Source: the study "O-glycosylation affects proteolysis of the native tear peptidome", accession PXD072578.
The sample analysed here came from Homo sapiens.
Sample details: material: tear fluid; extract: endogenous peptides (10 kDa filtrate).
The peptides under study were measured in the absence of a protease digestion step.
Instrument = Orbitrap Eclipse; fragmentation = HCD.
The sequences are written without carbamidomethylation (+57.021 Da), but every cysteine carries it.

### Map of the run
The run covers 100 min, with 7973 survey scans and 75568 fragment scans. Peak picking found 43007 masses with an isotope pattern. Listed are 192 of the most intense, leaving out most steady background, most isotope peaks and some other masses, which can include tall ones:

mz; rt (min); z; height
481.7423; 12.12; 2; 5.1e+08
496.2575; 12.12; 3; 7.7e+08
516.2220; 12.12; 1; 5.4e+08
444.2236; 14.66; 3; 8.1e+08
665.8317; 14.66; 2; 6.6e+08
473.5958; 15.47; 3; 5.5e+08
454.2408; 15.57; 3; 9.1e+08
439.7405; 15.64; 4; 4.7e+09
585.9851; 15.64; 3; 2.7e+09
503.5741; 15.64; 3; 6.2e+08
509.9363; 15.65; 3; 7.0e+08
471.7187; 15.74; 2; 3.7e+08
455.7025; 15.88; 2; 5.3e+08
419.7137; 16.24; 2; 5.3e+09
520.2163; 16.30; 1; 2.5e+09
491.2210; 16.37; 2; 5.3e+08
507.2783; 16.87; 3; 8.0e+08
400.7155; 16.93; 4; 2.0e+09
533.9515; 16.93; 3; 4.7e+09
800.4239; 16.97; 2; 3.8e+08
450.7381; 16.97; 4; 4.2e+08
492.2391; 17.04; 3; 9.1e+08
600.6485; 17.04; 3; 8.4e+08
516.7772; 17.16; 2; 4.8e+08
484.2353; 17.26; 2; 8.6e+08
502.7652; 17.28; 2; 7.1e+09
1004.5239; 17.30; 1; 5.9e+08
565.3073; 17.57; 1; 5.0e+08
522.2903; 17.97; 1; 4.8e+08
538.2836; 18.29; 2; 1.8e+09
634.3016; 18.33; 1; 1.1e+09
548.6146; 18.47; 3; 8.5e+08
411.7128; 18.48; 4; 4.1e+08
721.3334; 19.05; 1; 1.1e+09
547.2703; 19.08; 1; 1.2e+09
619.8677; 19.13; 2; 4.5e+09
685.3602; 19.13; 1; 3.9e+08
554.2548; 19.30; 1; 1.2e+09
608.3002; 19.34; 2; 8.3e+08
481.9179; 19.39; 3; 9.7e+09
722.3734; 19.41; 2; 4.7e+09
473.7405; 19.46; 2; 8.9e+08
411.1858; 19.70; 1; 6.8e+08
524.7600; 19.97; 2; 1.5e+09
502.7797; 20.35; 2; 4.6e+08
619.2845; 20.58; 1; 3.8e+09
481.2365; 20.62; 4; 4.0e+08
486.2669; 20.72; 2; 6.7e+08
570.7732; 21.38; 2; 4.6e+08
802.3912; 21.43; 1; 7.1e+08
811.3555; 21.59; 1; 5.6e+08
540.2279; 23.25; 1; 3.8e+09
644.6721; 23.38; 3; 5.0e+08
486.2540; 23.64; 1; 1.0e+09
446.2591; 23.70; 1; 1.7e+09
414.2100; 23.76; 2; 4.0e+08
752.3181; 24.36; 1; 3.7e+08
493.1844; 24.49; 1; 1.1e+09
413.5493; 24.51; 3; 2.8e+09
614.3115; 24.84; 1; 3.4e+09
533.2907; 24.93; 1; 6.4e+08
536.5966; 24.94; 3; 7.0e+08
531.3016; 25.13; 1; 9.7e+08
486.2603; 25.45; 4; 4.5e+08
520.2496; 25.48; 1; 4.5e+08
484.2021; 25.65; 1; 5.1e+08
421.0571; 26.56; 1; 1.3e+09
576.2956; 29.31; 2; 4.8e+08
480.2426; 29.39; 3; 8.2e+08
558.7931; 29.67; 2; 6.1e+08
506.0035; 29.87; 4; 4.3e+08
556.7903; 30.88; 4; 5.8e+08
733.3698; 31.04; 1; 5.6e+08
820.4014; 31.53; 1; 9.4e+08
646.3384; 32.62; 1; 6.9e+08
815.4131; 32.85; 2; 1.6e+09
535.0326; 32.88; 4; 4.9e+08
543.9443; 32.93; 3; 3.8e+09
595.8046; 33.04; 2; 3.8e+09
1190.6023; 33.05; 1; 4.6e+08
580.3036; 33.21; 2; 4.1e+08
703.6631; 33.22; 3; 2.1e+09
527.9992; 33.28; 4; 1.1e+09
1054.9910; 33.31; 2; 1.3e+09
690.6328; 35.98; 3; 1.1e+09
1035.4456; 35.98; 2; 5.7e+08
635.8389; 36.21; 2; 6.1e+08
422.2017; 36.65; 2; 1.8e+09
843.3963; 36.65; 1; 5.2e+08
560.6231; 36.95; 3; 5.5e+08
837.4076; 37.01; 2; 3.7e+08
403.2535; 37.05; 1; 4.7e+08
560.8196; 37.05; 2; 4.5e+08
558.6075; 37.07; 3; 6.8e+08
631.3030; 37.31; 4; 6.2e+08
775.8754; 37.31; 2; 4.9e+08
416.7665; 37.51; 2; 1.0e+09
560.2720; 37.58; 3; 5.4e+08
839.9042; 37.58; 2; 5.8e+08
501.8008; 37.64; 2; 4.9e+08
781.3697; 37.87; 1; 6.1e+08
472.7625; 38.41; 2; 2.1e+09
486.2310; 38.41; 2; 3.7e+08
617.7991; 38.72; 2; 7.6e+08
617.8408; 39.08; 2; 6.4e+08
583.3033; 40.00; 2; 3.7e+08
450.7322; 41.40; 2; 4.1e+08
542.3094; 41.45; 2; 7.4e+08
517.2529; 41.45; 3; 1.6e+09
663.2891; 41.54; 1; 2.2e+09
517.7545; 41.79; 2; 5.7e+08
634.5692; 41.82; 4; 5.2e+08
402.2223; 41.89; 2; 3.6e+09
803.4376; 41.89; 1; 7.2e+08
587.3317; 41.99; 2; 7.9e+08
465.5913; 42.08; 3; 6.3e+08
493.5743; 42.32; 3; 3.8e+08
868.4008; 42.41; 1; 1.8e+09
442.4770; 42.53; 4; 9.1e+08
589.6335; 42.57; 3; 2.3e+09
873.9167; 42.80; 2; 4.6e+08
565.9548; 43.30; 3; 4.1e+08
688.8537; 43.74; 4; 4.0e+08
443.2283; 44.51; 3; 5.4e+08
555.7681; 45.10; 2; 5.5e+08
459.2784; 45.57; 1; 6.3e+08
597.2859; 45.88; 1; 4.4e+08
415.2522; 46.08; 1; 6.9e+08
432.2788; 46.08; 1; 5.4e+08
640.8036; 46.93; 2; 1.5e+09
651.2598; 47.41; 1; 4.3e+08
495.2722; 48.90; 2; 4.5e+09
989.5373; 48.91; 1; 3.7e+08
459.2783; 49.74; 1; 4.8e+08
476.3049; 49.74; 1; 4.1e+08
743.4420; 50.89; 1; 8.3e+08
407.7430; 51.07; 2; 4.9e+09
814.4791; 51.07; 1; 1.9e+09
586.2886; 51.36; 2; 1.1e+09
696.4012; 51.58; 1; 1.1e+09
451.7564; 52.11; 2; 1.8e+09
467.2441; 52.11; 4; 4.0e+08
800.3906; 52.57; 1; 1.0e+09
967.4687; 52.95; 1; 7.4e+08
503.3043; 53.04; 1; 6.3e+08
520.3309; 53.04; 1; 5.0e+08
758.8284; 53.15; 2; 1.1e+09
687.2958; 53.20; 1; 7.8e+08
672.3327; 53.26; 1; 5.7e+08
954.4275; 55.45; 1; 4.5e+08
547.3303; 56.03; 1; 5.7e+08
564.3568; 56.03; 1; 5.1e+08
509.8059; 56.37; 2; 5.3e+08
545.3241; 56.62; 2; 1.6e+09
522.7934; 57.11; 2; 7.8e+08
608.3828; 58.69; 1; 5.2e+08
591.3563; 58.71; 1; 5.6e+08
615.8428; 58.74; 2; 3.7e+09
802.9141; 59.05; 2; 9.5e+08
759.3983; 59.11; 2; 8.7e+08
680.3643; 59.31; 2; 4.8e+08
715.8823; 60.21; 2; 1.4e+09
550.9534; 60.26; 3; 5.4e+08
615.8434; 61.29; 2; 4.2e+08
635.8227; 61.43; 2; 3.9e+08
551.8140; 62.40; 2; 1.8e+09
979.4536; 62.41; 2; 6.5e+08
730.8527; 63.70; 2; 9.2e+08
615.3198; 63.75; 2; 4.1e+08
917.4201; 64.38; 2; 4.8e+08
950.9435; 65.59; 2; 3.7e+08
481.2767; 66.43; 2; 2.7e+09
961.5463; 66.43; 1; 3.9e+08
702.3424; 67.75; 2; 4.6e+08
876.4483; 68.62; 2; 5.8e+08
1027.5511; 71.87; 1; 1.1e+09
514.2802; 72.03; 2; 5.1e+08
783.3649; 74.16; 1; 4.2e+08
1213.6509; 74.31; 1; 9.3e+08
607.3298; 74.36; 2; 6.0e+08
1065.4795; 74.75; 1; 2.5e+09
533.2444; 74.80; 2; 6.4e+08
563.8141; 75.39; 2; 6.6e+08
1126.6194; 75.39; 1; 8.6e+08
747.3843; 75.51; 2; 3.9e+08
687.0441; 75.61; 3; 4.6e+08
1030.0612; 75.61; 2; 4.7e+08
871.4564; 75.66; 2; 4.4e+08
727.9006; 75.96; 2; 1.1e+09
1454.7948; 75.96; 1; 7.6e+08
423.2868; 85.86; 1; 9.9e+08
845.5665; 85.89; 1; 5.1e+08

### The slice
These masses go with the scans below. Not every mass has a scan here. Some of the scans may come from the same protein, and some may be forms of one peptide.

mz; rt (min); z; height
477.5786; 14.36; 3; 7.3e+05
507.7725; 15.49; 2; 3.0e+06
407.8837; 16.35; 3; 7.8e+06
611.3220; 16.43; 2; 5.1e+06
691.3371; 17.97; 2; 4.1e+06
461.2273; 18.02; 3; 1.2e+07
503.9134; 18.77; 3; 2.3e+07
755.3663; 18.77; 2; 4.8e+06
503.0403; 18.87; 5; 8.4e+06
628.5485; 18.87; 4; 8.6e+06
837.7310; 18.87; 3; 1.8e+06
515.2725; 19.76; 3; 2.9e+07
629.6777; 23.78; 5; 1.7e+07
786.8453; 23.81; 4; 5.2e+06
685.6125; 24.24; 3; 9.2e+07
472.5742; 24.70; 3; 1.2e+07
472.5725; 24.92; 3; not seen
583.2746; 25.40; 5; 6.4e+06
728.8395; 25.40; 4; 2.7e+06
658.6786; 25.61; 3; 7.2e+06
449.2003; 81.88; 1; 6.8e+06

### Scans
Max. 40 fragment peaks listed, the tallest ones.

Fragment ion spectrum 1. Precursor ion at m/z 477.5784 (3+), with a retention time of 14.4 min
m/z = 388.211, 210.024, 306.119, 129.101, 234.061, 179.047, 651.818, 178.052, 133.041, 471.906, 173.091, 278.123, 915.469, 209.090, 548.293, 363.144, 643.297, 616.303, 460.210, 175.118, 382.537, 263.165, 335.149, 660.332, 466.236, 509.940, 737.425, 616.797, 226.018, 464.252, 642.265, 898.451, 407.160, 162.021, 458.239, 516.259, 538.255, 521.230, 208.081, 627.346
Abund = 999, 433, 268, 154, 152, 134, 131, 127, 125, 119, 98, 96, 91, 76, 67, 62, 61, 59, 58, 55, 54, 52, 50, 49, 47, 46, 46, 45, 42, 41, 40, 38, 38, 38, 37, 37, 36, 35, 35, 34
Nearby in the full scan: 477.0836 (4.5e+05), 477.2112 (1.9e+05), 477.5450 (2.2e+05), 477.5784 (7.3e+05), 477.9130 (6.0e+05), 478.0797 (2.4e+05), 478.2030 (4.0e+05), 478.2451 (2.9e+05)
Plausible peptides:
#1 KAGVCPPKKSAQC - 0.90
Source protein: Antileukoproteinase (SLPI, P03973)
Ion assignments: y1 = 179.05; y8 = 915.47; y8++ = 458.24; y9++ = 538.26; y11++ = 616.30; y12++ = 651.82; b5 = 516.26; y8-NH3 = 898.45; parent-NH3+++ = 471.91; immonium C(cam) = 133.04

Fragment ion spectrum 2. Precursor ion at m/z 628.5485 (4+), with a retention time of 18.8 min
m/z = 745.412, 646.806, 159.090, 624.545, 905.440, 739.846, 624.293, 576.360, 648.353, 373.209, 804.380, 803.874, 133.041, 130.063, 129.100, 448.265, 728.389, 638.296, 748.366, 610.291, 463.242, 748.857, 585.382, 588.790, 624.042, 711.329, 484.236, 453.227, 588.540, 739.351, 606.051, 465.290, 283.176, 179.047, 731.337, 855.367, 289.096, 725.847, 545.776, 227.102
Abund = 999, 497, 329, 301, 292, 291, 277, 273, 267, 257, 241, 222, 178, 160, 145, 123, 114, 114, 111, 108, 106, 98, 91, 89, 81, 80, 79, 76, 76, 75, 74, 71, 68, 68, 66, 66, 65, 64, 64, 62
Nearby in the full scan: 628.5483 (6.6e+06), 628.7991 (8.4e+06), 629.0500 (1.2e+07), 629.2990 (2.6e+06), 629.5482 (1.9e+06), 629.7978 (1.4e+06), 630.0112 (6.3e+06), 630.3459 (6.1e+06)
Plausible peptides:
#1 RYKKPECQSDWQCPGKKRC - 0.99
Source protein: Antileukoproteinase (SLPI, P03973)
Ion assignments: y1 = 179.05; y3 = 463.24; y5 = 648.35; y6 = 745.41; y6++ = 373.21; y7 = 905.44; y7++ = 453.23; y9++ = 610.29; y11++ = 711.33; y13++ = 855.37; y17+++ = 731.34; b3 = 448.27; b4 = 576.36; b8++ = 545.78; b10++ = 646.81; b11++ = 739.85; b12++ = 803.87; y6-NH3 = 728.39; b10-NH3++ = 638.30; parent-H2O++++ = 624.04; parent-NH3++++ = 624.29; internal-PE = 227.10; internal-PGK = 283.18; internal-CQ = 289.10; immonium C(cam) = 133.04; immonium W = 159.09; parent-NH3++++ M+1 = 624.55; b12++ M+1 = 804.38

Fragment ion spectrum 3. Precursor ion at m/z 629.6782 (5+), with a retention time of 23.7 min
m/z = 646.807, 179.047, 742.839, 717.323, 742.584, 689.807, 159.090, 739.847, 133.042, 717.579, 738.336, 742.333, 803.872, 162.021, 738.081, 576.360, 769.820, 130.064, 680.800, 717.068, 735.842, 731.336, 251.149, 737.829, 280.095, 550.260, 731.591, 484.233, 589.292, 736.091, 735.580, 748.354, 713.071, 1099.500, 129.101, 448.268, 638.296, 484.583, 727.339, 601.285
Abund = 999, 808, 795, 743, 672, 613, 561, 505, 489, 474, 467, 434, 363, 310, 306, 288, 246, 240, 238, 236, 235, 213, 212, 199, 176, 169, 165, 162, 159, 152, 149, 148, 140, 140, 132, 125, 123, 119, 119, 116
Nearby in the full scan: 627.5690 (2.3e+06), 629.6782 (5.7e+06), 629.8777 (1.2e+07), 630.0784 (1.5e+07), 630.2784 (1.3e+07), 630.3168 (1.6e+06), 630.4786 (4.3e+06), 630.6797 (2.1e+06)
Relative to scan 2, the neutral mass is about 633.19 Da heavier. Shared peaks include that scan's b3, b4, b10++, b11++, b12++ and y1. Shifted by that mass, divided by the ion's charge: scan 2's y6++ to 689.81 (y11++ here), y7++ to 769.82 (y12++ here).
Plausible peptides:
#1 RYKKPECQSDWQCPGKKRCCPDTC - 0.90
Source protein: Antileukoproteinase (SLPI, P03973)
Ion assignments: y1 = 179.05; y2 = 280.10; y11++ = 689.81; y12++ = 769.82; b3 = 448.27; b4 = 576.36; b9++ = 589.29; b10++ = 646.81; b11++ = 739.85; b12++ = 803.87; y11-H2O++ = 680.80; b10-NH3++ = 638.30; b11-NH3++ = 731.34; immonium C(cam) = 133.04; immonium W = 159.09

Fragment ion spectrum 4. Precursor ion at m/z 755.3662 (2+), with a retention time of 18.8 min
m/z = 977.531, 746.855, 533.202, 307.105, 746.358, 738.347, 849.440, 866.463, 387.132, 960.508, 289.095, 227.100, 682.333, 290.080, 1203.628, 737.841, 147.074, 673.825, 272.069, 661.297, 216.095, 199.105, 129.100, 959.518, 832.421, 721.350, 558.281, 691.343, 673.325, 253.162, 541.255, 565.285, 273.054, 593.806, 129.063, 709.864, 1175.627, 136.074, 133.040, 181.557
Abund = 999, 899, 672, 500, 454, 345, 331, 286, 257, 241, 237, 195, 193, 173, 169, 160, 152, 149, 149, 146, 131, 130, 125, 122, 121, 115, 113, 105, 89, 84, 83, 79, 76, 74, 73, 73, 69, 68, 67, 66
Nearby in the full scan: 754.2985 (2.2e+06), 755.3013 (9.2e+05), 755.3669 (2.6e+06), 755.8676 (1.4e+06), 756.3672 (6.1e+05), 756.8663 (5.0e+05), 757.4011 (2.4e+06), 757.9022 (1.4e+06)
Plausible peptides:
#1 QCLRYKKPECQ - 0.99
Source protein: Antileukoproteinase (SLPI, P03973)
Ion assignments: y1 = 147.07; y2 = 307.11; y4 = 533.20; y5 = 661.30; y10++ = 691.34; b2 = 289.10; b4 = 558.28; b5 = 721.35; b6 = 849.44; b7 = 977.53; b9 = 1203.63; b10++ = 682.33; y2-NH3 = 290.08; b2-NH3 = 272.07; b4-NH3 = 541.26; b6-NH3 = 832.42; b7-H2O = 959.52; b7-NH3 = 960.51; b9-NH3++ = 593.81; b10-H2O++ = 673.33; b10-NH3++ = 673.83; a9 = 1175.63; parent-H2O++ = 746.36; parent-NH3++ = 746.86; internal-PE = 227.10; internal-PEC = 387.13; immonium Y = 136.07

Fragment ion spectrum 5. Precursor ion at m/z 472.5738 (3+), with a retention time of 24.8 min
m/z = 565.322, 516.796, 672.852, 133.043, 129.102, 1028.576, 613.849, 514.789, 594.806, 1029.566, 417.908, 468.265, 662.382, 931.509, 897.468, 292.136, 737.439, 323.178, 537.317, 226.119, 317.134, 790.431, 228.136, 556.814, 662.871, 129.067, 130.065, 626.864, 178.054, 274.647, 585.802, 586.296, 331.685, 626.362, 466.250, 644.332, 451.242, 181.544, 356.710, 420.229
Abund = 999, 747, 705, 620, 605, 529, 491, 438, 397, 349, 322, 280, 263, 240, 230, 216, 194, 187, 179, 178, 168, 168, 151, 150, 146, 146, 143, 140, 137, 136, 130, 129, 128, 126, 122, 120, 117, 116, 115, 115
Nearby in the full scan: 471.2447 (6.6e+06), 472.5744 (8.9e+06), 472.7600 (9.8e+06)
Plausible peptides:
#1 AGVCPPKKSAQCL - 0.99
Source protein: Antileukoproteinase (SLPI, P03973)
Ion assignments: y2 = 292.14; y8 = 931.51; y8++ = 466.25; y9 = 1028.58; y9++ = 514.79; y10++ = 594.81; y11++ = 644.33; y12++ = 672.85; b2 = 129.07; b3 = 228.14; y10-H2O++ = 585.80; y10-NH3++ = 586.30; internal-GVC = 317.13; immonium C(cam) = 133.04

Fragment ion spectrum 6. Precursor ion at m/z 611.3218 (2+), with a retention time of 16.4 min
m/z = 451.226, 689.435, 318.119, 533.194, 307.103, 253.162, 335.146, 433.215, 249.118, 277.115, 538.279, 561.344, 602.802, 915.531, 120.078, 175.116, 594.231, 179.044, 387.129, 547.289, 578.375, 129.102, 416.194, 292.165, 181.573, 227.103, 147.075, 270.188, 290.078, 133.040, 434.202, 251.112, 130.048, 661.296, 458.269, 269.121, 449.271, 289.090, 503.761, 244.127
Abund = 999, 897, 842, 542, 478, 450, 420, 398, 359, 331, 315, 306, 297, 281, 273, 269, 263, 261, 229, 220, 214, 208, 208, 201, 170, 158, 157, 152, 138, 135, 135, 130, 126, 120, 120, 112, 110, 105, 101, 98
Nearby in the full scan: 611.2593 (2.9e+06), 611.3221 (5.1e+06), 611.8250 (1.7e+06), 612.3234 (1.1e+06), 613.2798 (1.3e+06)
Relative to scan 4, this peptide measures about 288.09 Da lighter. Shared peaks include scan 4's y1, y2, y4 and y5. Moved by the same mass, divided by the ion's charge: that scan's b4 to 270.19 (b2 here), b6 to 561.34 (b4 here), b7 to 689.44 (b5 here), b9 to 915.53 (b7 here), b10++ to 538.28 (b8++ here).
Plausible peptides:
#1 LRYKKPECQ - 0.95
Source protein: Antileukoproteinase (SLPI, P03973)
Ion assignments: y1 = 147.08; y2 = 307.10; y4 = 533.19; y5 = 661.30; b2 = 270.19; b4 = 561.34; b5 = 689.44; b7 = 915.53; b7++ = 458.27; b8++ = 538.28; y1-NH3 = 130.05; y2-NH3 = 290.08; b2-NH3 = 253.16; b7-H2O++ = 449.27; parent-NH3++ = 602.80; internal-PEC = 387.13; immonium C(cam) = 133.04

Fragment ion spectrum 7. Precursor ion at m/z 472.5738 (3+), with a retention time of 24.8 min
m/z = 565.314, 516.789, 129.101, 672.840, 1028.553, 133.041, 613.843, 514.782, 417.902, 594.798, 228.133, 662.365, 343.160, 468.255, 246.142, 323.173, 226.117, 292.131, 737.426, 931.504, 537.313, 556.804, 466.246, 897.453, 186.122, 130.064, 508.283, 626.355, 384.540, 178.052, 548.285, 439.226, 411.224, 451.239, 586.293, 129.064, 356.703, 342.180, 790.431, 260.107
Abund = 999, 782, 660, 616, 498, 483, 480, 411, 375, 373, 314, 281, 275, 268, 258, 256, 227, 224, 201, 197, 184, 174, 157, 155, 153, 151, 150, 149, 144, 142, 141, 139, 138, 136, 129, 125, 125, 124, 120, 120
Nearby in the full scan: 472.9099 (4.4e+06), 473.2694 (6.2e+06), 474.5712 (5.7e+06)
The same precursor as scan 5 and at about the same time. The peaks in common include scan 5's b3, y2, y8, y8++, y9, y9++, y10++ and y12++.
Plausible peptides:
#1 AGVCPPKKSAQCL - 0.99
Source protein: Antileukoproteinase (SLPI, P03973)
Ion assignments: y2 = 292.13; y8 = 931.50; y8++ = 466.25; y9 = 1028.55; y9++ = 514.78; y10++ = 594.80; y12++ = 672.84; b2 = 129.06; b3 = 228.13; y10-NH3++ = 586.29; b8-NH3++ = 411.22; immonium C(cam) = 133.04

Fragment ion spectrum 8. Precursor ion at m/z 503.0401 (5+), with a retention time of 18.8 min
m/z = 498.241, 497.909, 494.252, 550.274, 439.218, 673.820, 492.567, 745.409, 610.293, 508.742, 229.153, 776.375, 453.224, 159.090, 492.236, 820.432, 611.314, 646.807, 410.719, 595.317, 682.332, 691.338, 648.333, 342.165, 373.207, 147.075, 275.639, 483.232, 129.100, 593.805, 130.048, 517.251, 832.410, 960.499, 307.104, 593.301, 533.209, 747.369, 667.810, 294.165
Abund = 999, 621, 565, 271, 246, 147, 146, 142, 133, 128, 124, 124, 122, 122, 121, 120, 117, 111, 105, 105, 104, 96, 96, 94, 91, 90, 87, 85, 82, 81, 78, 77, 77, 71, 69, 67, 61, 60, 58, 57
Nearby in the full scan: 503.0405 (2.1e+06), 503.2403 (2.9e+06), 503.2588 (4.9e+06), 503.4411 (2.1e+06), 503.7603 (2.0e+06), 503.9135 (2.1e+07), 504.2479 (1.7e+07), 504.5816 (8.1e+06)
Same neutral mass as scan 2, at another charge and at about the same time. Recurring here: that scan's b10++, y6, y6++, y7++ and y9++.
Plausible peptides:
#1 RYKKPECQSDWQCPGKKRC - 0.90
Source protein: Antileukoproteinase (SLPI, P03973)
Ion assignments: y6 = 745.41; y6++ = 373.21; y7++ = 453.22; y8++ = 517.25; y9++ = 610.29; y10++ = 667.81; b10++ = 646.81; y8-NH3++ = 508.74; immonium W = 159.09

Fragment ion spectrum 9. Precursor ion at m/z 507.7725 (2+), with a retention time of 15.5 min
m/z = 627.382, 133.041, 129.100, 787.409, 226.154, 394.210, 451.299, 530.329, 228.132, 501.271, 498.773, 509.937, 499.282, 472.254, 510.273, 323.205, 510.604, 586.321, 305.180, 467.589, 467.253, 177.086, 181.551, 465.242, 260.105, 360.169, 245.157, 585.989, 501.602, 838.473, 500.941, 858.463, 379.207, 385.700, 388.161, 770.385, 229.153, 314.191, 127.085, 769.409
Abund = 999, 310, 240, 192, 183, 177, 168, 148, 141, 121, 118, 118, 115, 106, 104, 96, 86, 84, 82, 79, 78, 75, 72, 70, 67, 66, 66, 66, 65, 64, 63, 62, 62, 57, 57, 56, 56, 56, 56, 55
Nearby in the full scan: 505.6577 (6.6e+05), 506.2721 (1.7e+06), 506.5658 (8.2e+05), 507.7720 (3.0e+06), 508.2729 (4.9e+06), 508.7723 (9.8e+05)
Relative to scan 7, the neutral mass is about 401.17 Da lighter. Shared peaks include that scan's b3. Shifted by that mass, divided by the ion's charge: scan 7's y8 to 530.33 (y5 here), y9 to 627.38 (y6 here), y9++ to 314.19 (y6++ here), y10++ to 394.21 (y7++ here), y12++ to 472.25 (y9++ here).
Plausible peptides:
#1 AGVCPPKKSA - 0.99
Source protein: Antileukoproteinase (SLPI, P03973)
Ion assignments: y2 = 177.09; y3 = 305.18; y5 = 530.33; y6 = 627.38; y6++ = 314.19; y7 = 787.41; y7++ = 394.21; y9++ = 472.25; b3 = 228.13; b4 = 388.16; b8 = 838.47; y7-H2O = 769.41; y7-NH3 = 770.39; y7-NH3++ = 385.70; a4 = 360.17; parent-H2O++ = 498.77; internal-PK = 226.15; internal-VC = 260.11; internal-PPK = 323.21; internal-PPKK = 451.30; immonium C(cam) = 133.04

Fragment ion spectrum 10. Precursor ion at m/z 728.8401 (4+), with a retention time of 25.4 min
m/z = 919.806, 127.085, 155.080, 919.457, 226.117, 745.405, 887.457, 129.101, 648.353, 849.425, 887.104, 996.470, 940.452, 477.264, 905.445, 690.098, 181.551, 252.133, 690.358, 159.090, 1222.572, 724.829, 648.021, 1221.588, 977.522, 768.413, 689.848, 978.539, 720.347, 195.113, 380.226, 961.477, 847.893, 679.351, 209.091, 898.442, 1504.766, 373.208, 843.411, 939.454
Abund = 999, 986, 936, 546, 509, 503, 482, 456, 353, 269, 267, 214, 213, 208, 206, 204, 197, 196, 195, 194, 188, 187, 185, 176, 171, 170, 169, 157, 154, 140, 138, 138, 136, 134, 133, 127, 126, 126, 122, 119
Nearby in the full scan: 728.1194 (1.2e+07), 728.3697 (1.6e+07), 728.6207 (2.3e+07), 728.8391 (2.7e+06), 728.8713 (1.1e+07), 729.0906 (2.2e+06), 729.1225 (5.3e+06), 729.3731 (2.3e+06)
Compared with scan 2, the neutral mass is about 401.17 Da heavier. Recurring here: scan 2's y5, y6, y6++ and y7. Shifted by that mass: scan 2's b3 to 849.43 (b6 here), b4 to 977.52 (b7 here).
Plausible peptides:
#1 QCLRYKKPECQSDWQCPGKKRC - 0.60
#2 something else - 0.40
Source protein: Antileukoproteinase (SLPI, P03973), if the peptide is right
Ion assignments: y5 = 648.35; y6 = 745.41; y6++ = 373.21; y7 = 905.45; b6 = 849.43; b7 = 977.52; immonium W = 159.09

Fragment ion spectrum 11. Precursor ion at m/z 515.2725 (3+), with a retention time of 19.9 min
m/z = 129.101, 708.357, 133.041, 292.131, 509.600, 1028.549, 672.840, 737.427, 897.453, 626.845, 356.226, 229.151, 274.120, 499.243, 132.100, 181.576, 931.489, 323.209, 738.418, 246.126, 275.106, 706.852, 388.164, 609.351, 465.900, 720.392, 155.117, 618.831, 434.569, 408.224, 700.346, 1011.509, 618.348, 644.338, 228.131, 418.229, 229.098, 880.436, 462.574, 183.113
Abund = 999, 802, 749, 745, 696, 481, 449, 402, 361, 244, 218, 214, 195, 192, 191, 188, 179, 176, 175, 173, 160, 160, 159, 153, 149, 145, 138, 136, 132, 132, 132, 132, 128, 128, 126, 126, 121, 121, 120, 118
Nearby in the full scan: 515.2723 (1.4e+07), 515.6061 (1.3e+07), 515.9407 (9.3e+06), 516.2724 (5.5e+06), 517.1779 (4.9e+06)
Against scan 1, this peptide measures about 113.08 Da heavier. Shifted by that mass, divided by the ion's charge: that scan's y1 to 292.13 (y2 here), y8 to 1028.55 (y9 here), y11++ to 672.84 (y12++ here), y12++ to 708.36 (y13++ here).
Plausible peptides:
#1 KAGVCPPKKSAQCL - 0.99
Source protein: Antileukoproteinase (SLPI, P03973)
Ion assignments: y1 = 132.10; y2 = 292.13; y8 = 931.49; y9 = 1028.55; y11++ = 644.34; y12++ = 672.84; y13++ = 708.36; b4 = 356.23; b12++ = 626.85; b13++ = 706.85; y2-H2O = 274.12; y9-NH3 = 1011.51; b2-NH3 = 183.11; b5-NH3 = 499.24; parent-NH3+++ = 509.60; internal-AGV = 228.13; internal-PPK = 323.21; internal-AGVC = 388.16; immonium C(cam) = 133.04

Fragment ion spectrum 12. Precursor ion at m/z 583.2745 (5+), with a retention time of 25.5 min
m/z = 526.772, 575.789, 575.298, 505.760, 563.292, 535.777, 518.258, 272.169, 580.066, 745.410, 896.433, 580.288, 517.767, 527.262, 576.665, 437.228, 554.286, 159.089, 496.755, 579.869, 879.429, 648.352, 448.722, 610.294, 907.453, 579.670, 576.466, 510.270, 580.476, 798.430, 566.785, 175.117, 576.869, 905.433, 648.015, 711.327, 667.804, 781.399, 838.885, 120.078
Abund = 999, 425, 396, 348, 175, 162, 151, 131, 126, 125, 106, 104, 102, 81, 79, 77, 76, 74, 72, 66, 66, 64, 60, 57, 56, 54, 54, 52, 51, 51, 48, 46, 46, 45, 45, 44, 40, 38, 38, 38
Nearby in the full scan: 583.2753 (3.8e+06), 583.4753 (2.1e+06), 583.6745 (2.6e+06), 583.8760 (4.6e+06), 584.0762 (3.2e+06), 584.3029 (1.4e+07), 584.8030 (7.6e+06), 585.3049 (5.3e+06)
Relative to scan 2, the neutral mass is about 401.17 Da heavier. Recurring here: that scan's y5, y6, y7, y9++ and y11++.
Plausible peptides:
#1 QCLRYKKPECQSDWQCPGKKRC - 0.90
Source protein: Antileukoproteinase (SLPI, P03973)
Ion assignments: y5 = 648.35; y6 = 745.41; y7 = 905.43; y9++ = 610.29; y10++ = 667.80; y11++ = 711.33; b13-NH3++ = 838.89; parent-H2O^5 = 579.67; parent-NH3^5 = 579.87; immonium W = 159.09; parent-NH3^5 M+1 = 580.07

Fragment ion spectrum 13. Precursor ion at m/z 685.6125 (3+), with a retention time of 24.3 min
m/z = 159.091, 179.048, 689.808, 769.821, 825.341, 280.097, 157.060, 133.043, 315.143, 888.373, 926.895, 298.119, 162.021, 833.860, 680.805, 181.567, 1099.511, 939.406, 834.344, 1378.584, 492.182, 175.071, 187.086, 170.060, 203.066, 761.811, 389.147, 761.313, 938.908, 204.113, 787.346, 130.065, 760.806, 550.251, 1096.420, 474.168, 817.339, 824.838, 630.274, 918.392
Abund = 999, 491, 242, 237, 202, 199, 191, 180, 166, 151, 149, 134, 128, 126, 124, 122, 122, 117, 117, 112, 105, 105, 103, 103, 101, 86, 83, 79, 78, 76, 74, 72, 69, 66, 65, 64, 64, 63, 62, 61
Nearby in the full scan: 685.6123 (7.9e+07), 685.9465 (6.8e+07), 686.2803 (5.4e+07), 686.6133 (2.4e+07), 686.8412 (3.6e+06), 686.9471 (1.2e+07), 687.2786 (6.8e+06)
Compared with scan 3, the neutral mass is about 1089.54 Da lighter. The peaks in common include scan 3's y1, y2, y11++ and y12++.
Plausible peptides:
#1 SDWQCPGKKRCCPDTC - 0.99
Source protein: Antileukoproteinase (SLPI, P03973)
Ion assignments: y1 = 179.05; y2 = 280.10; y4 = 492.18; y8 = 1096.42; y11 = 1378.58; y11++ = 689.81; y12++ = 769.82; y13++ = 833.86; y14++ = 926.90; b2 = 203.07; b3 = 389.15; b14++ = 888.37; b15++ = 938.91; y4-H2O = 474.17; y11-H2O++ = 680.81; y12-H2O++ = 760.81; y12-NH3++ = 761.31; y13-H2O++ = 824.84; y13-NH3++ = 825.34; y14-NH3++ = 918.39; a2 = 175.07; internal-WQ = 315.14; immonium C(cam) = 133.04; immonium W = 159.09; y12-NH3++ M+1 = 761.81; b15++ M+1 = 939.41

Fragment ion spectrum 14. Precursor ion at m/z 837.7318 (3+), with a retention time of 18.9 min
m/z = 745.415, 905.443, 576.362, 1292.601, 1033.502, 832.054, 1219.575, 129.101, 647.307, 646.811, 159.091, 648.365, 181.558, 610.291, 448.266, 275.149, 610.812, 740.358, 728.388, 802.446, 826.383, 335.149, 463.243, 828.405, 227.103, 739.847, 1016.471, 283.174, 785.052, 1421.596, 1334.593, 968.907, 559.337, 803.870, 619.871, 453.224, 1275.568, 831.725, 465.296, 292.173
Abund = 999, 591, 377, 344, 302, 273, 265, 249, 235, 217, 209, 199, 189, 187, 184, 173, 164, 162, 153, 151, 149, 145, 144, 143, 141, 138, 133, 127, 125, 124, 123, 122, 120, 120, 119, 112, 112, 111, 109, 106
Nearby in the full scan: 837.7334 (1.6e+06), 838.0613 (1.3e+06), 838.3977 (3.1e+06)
The same neutral mass as scan 2, in a different charge state and at about the same time. Shared peaks include scan 2's b11++, b12++, y3, y5, y6, y7, y7++ and y9++.
Plausible peptides:
#1 RYKKPECQSDWQCPGKKRC - 0.99
Source protein: Antileukoproteinase (SLPI, P03973)
Ion assignments: y2 = 335.15; y3 = 463.24; y5 = 648.37; y6 = 745.42; y7 = 905.44; y7++ = 453.22; y8 = 1033.50; y9 = 1219.58; y9++ = 610.29; y10 = 1334.59; b3 = 448.27; b4 = 576.36; b6 = 802.45; b10 = 1292.60; b10++ = 646.81; b11++ = 739.85; b12++ = 803.87; y6-NH3 = 728.39; y8-NH3 = 1016.47; b4-NH3 = 559.34; b10-NH3 = 1275.57; a2 = 292.17; parent-H2O+++ = 831.73; parent-NH3+++ = 832.05; internal-PE = 227.10; internal-PGK = 283.17; immonium W = 159.09

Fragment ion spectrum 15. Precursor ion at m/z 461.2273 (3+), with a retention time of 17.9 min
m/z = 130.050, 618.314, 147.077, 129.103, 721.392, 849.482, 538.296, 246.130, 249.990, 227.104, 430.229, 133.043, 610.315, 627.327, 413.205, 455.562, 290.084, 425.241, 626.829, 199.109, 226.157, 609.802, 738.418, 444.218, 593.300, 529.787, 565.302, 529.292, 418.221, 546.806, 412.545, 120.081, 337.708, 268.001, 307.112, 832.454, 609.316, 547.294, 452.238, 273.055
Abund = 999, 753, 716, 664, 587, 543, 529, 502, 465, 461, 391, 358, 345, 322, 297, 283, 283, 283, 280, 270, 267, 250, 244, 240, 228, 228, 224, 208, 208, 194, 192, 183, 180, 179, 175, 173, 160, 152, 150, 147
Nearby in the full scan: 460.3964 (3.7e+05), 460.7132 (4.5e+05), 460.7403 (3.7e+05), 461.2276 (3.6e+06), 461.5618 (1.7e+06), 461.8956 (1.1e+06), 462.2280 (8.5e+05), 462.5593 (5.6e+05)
Relative to scan 4, this peptide measures about 128.06 Da lighter. The peaks in common include scan 4's y1 and y2. Moved by the same mass, divided by the ion's charge: scan 4's b4 to 430.23 (b3 here), b5 to 593.30 (b4 here), b6 to 721.39 (b5 here), b7 to 849.48 (b6 here), b10++ to 618.31 (b9++ here).
Plausible peptides:
#1 CLRYKKPECQ - 0.99
Source protein: Antileukoproteinase (SLPI, P03973)
Ion assignments: y1 = 147.08; y2 = 307.11; b3 = 430.23; b4 = 593.30; b5 = 721.39; b6 = 849.48; b6++ = 425.24; b8++ = 538.30; b9++ = 618.31; y1-NH3 = 130.05; y2-NH3 = 290.08; b3-NH3 = 413.21; b6-NH3 = 832.45; b8-H2O++ = 529.29; b8-NH3++ = 529.79; b9-H2O++ = 609.32; b9-NH3++ = 609.80; a1 = 133.04; a2 = 246.13; a4 = 565.30; parent-NH3+++ = 455.56; internal-PE-CO = 199.11; internal-KP = 226.16; internal-PE = 227.10

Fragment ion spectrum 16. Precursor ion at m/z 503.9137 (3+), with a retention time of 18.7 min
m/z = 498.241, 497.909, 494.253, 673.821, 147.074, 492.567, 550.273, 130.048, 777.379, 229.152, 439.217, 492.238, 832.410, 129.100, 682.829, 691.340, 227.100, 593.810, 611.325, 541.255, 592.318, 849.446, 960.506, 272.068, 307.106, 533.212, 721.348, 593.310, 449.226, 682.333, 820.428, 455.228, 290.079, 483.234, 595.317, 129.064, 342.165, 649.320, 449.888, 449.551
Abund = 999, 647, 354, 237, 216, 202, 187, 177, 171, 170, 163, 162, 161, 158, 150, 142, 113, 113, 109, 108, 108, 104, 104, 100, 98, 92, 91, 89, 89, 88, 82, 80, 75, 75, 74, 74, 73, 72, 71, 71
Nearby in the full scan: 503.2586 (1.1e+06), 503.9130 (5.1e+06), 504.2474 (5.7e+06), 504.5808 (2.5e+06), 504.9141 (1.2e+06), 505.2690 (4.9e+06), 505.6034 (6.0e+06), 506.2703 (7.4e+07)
The same neutral mass as scan 4, at another charge and at about the same time. Shared peaks include that scan's b5, b6, b10++, y1, y2, y4 and y10++.
Plausible peptides:
#1 QCLRYKKPECQ - 0.99
Source protein: Antileukoproteinase (SLPI, P03973)
Ion assignments: y1 = 147.07; y2 = 307.11; y4 = 533.21; y9++ = 611.33; y10++ = 691.34; b5 = 721.35; b6 = 849.45; b10++ = 682.33; y1-NH3 = 130.05; y2-NH3 = 290.08; y10-NH3++ = 682.83; b2-NH3 = 272.07; b4-NH3 = 541.26; b6-NH3 = 832.41; b7-NH3 = 960.51; b9-H2O++ = 593.31; b9-NH3++ = 593.81; b10-NH3++ = 673.82; parent-H2O+++ = 497.91; parent-NH3+++ = 498.24

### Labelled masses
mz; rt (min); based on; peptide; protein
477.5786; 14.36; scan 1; KAGVCPPKKSAQC; SLPI
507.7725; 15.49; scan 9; AGVCPPKKSA; SLPI
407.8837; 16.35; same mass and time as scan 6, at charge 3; LRYKKPECQ; SLPI
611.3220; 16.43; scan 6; LRYKKPECQ; SLPI
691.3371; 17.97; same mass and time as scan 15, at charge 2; CLRYKKPECQ; SLPI
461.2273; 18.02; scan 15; CLRYKKPECQ; SLPI
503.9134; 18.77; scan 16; QCLRYKKPECQ; SLPI
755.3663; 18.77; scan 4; QCLRYKKPECQ; SLPI
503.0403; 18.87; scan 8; RYKKPECQSDWQCPGKKRC; SLPI
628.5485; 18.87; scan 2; RYKKPECQSDWQCPGKKRC; SLPI
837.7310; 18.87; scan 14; RYKKPECQSDWQCPGKKRC; SLPI
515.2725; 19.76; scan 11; KAGVCPPKKSAQCL; SLPI
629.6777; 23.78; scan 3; RYKKPECQSDWQCPGKKRCCPDTC; SLPI
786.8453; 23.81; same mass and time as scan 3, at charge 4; RYKKPECQSDWQCPGKKRCCPDTC; SLPI
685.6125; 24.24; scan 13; SDWQCPGKKRCCPDTC; SLPI
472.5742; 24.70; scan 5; AGVCPPKKSAQCL; SLPI
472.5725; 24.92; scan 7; AGVCPPKKSAQCL; SLPI
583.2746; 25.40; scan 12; QCLRYKKPECQSDWQCPGKKRC; SLPI
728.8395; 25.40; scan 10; QCLRYKKPECQSDWQCPGKKRC (uncertain); SLPI, if the peptide is right
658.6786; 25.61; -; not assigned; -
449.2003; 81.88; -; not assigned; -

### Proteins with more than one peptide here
- Scans 1, 2, 3, 4, 5, 6, 7, 8, 9, 11, 12, 13, 14, 15 and 16: 11 peptides of Antileukoproteinase (SLPI, P03973). These scans cover residues 31-68 of its 132 residues. Scan 10 may belong here too.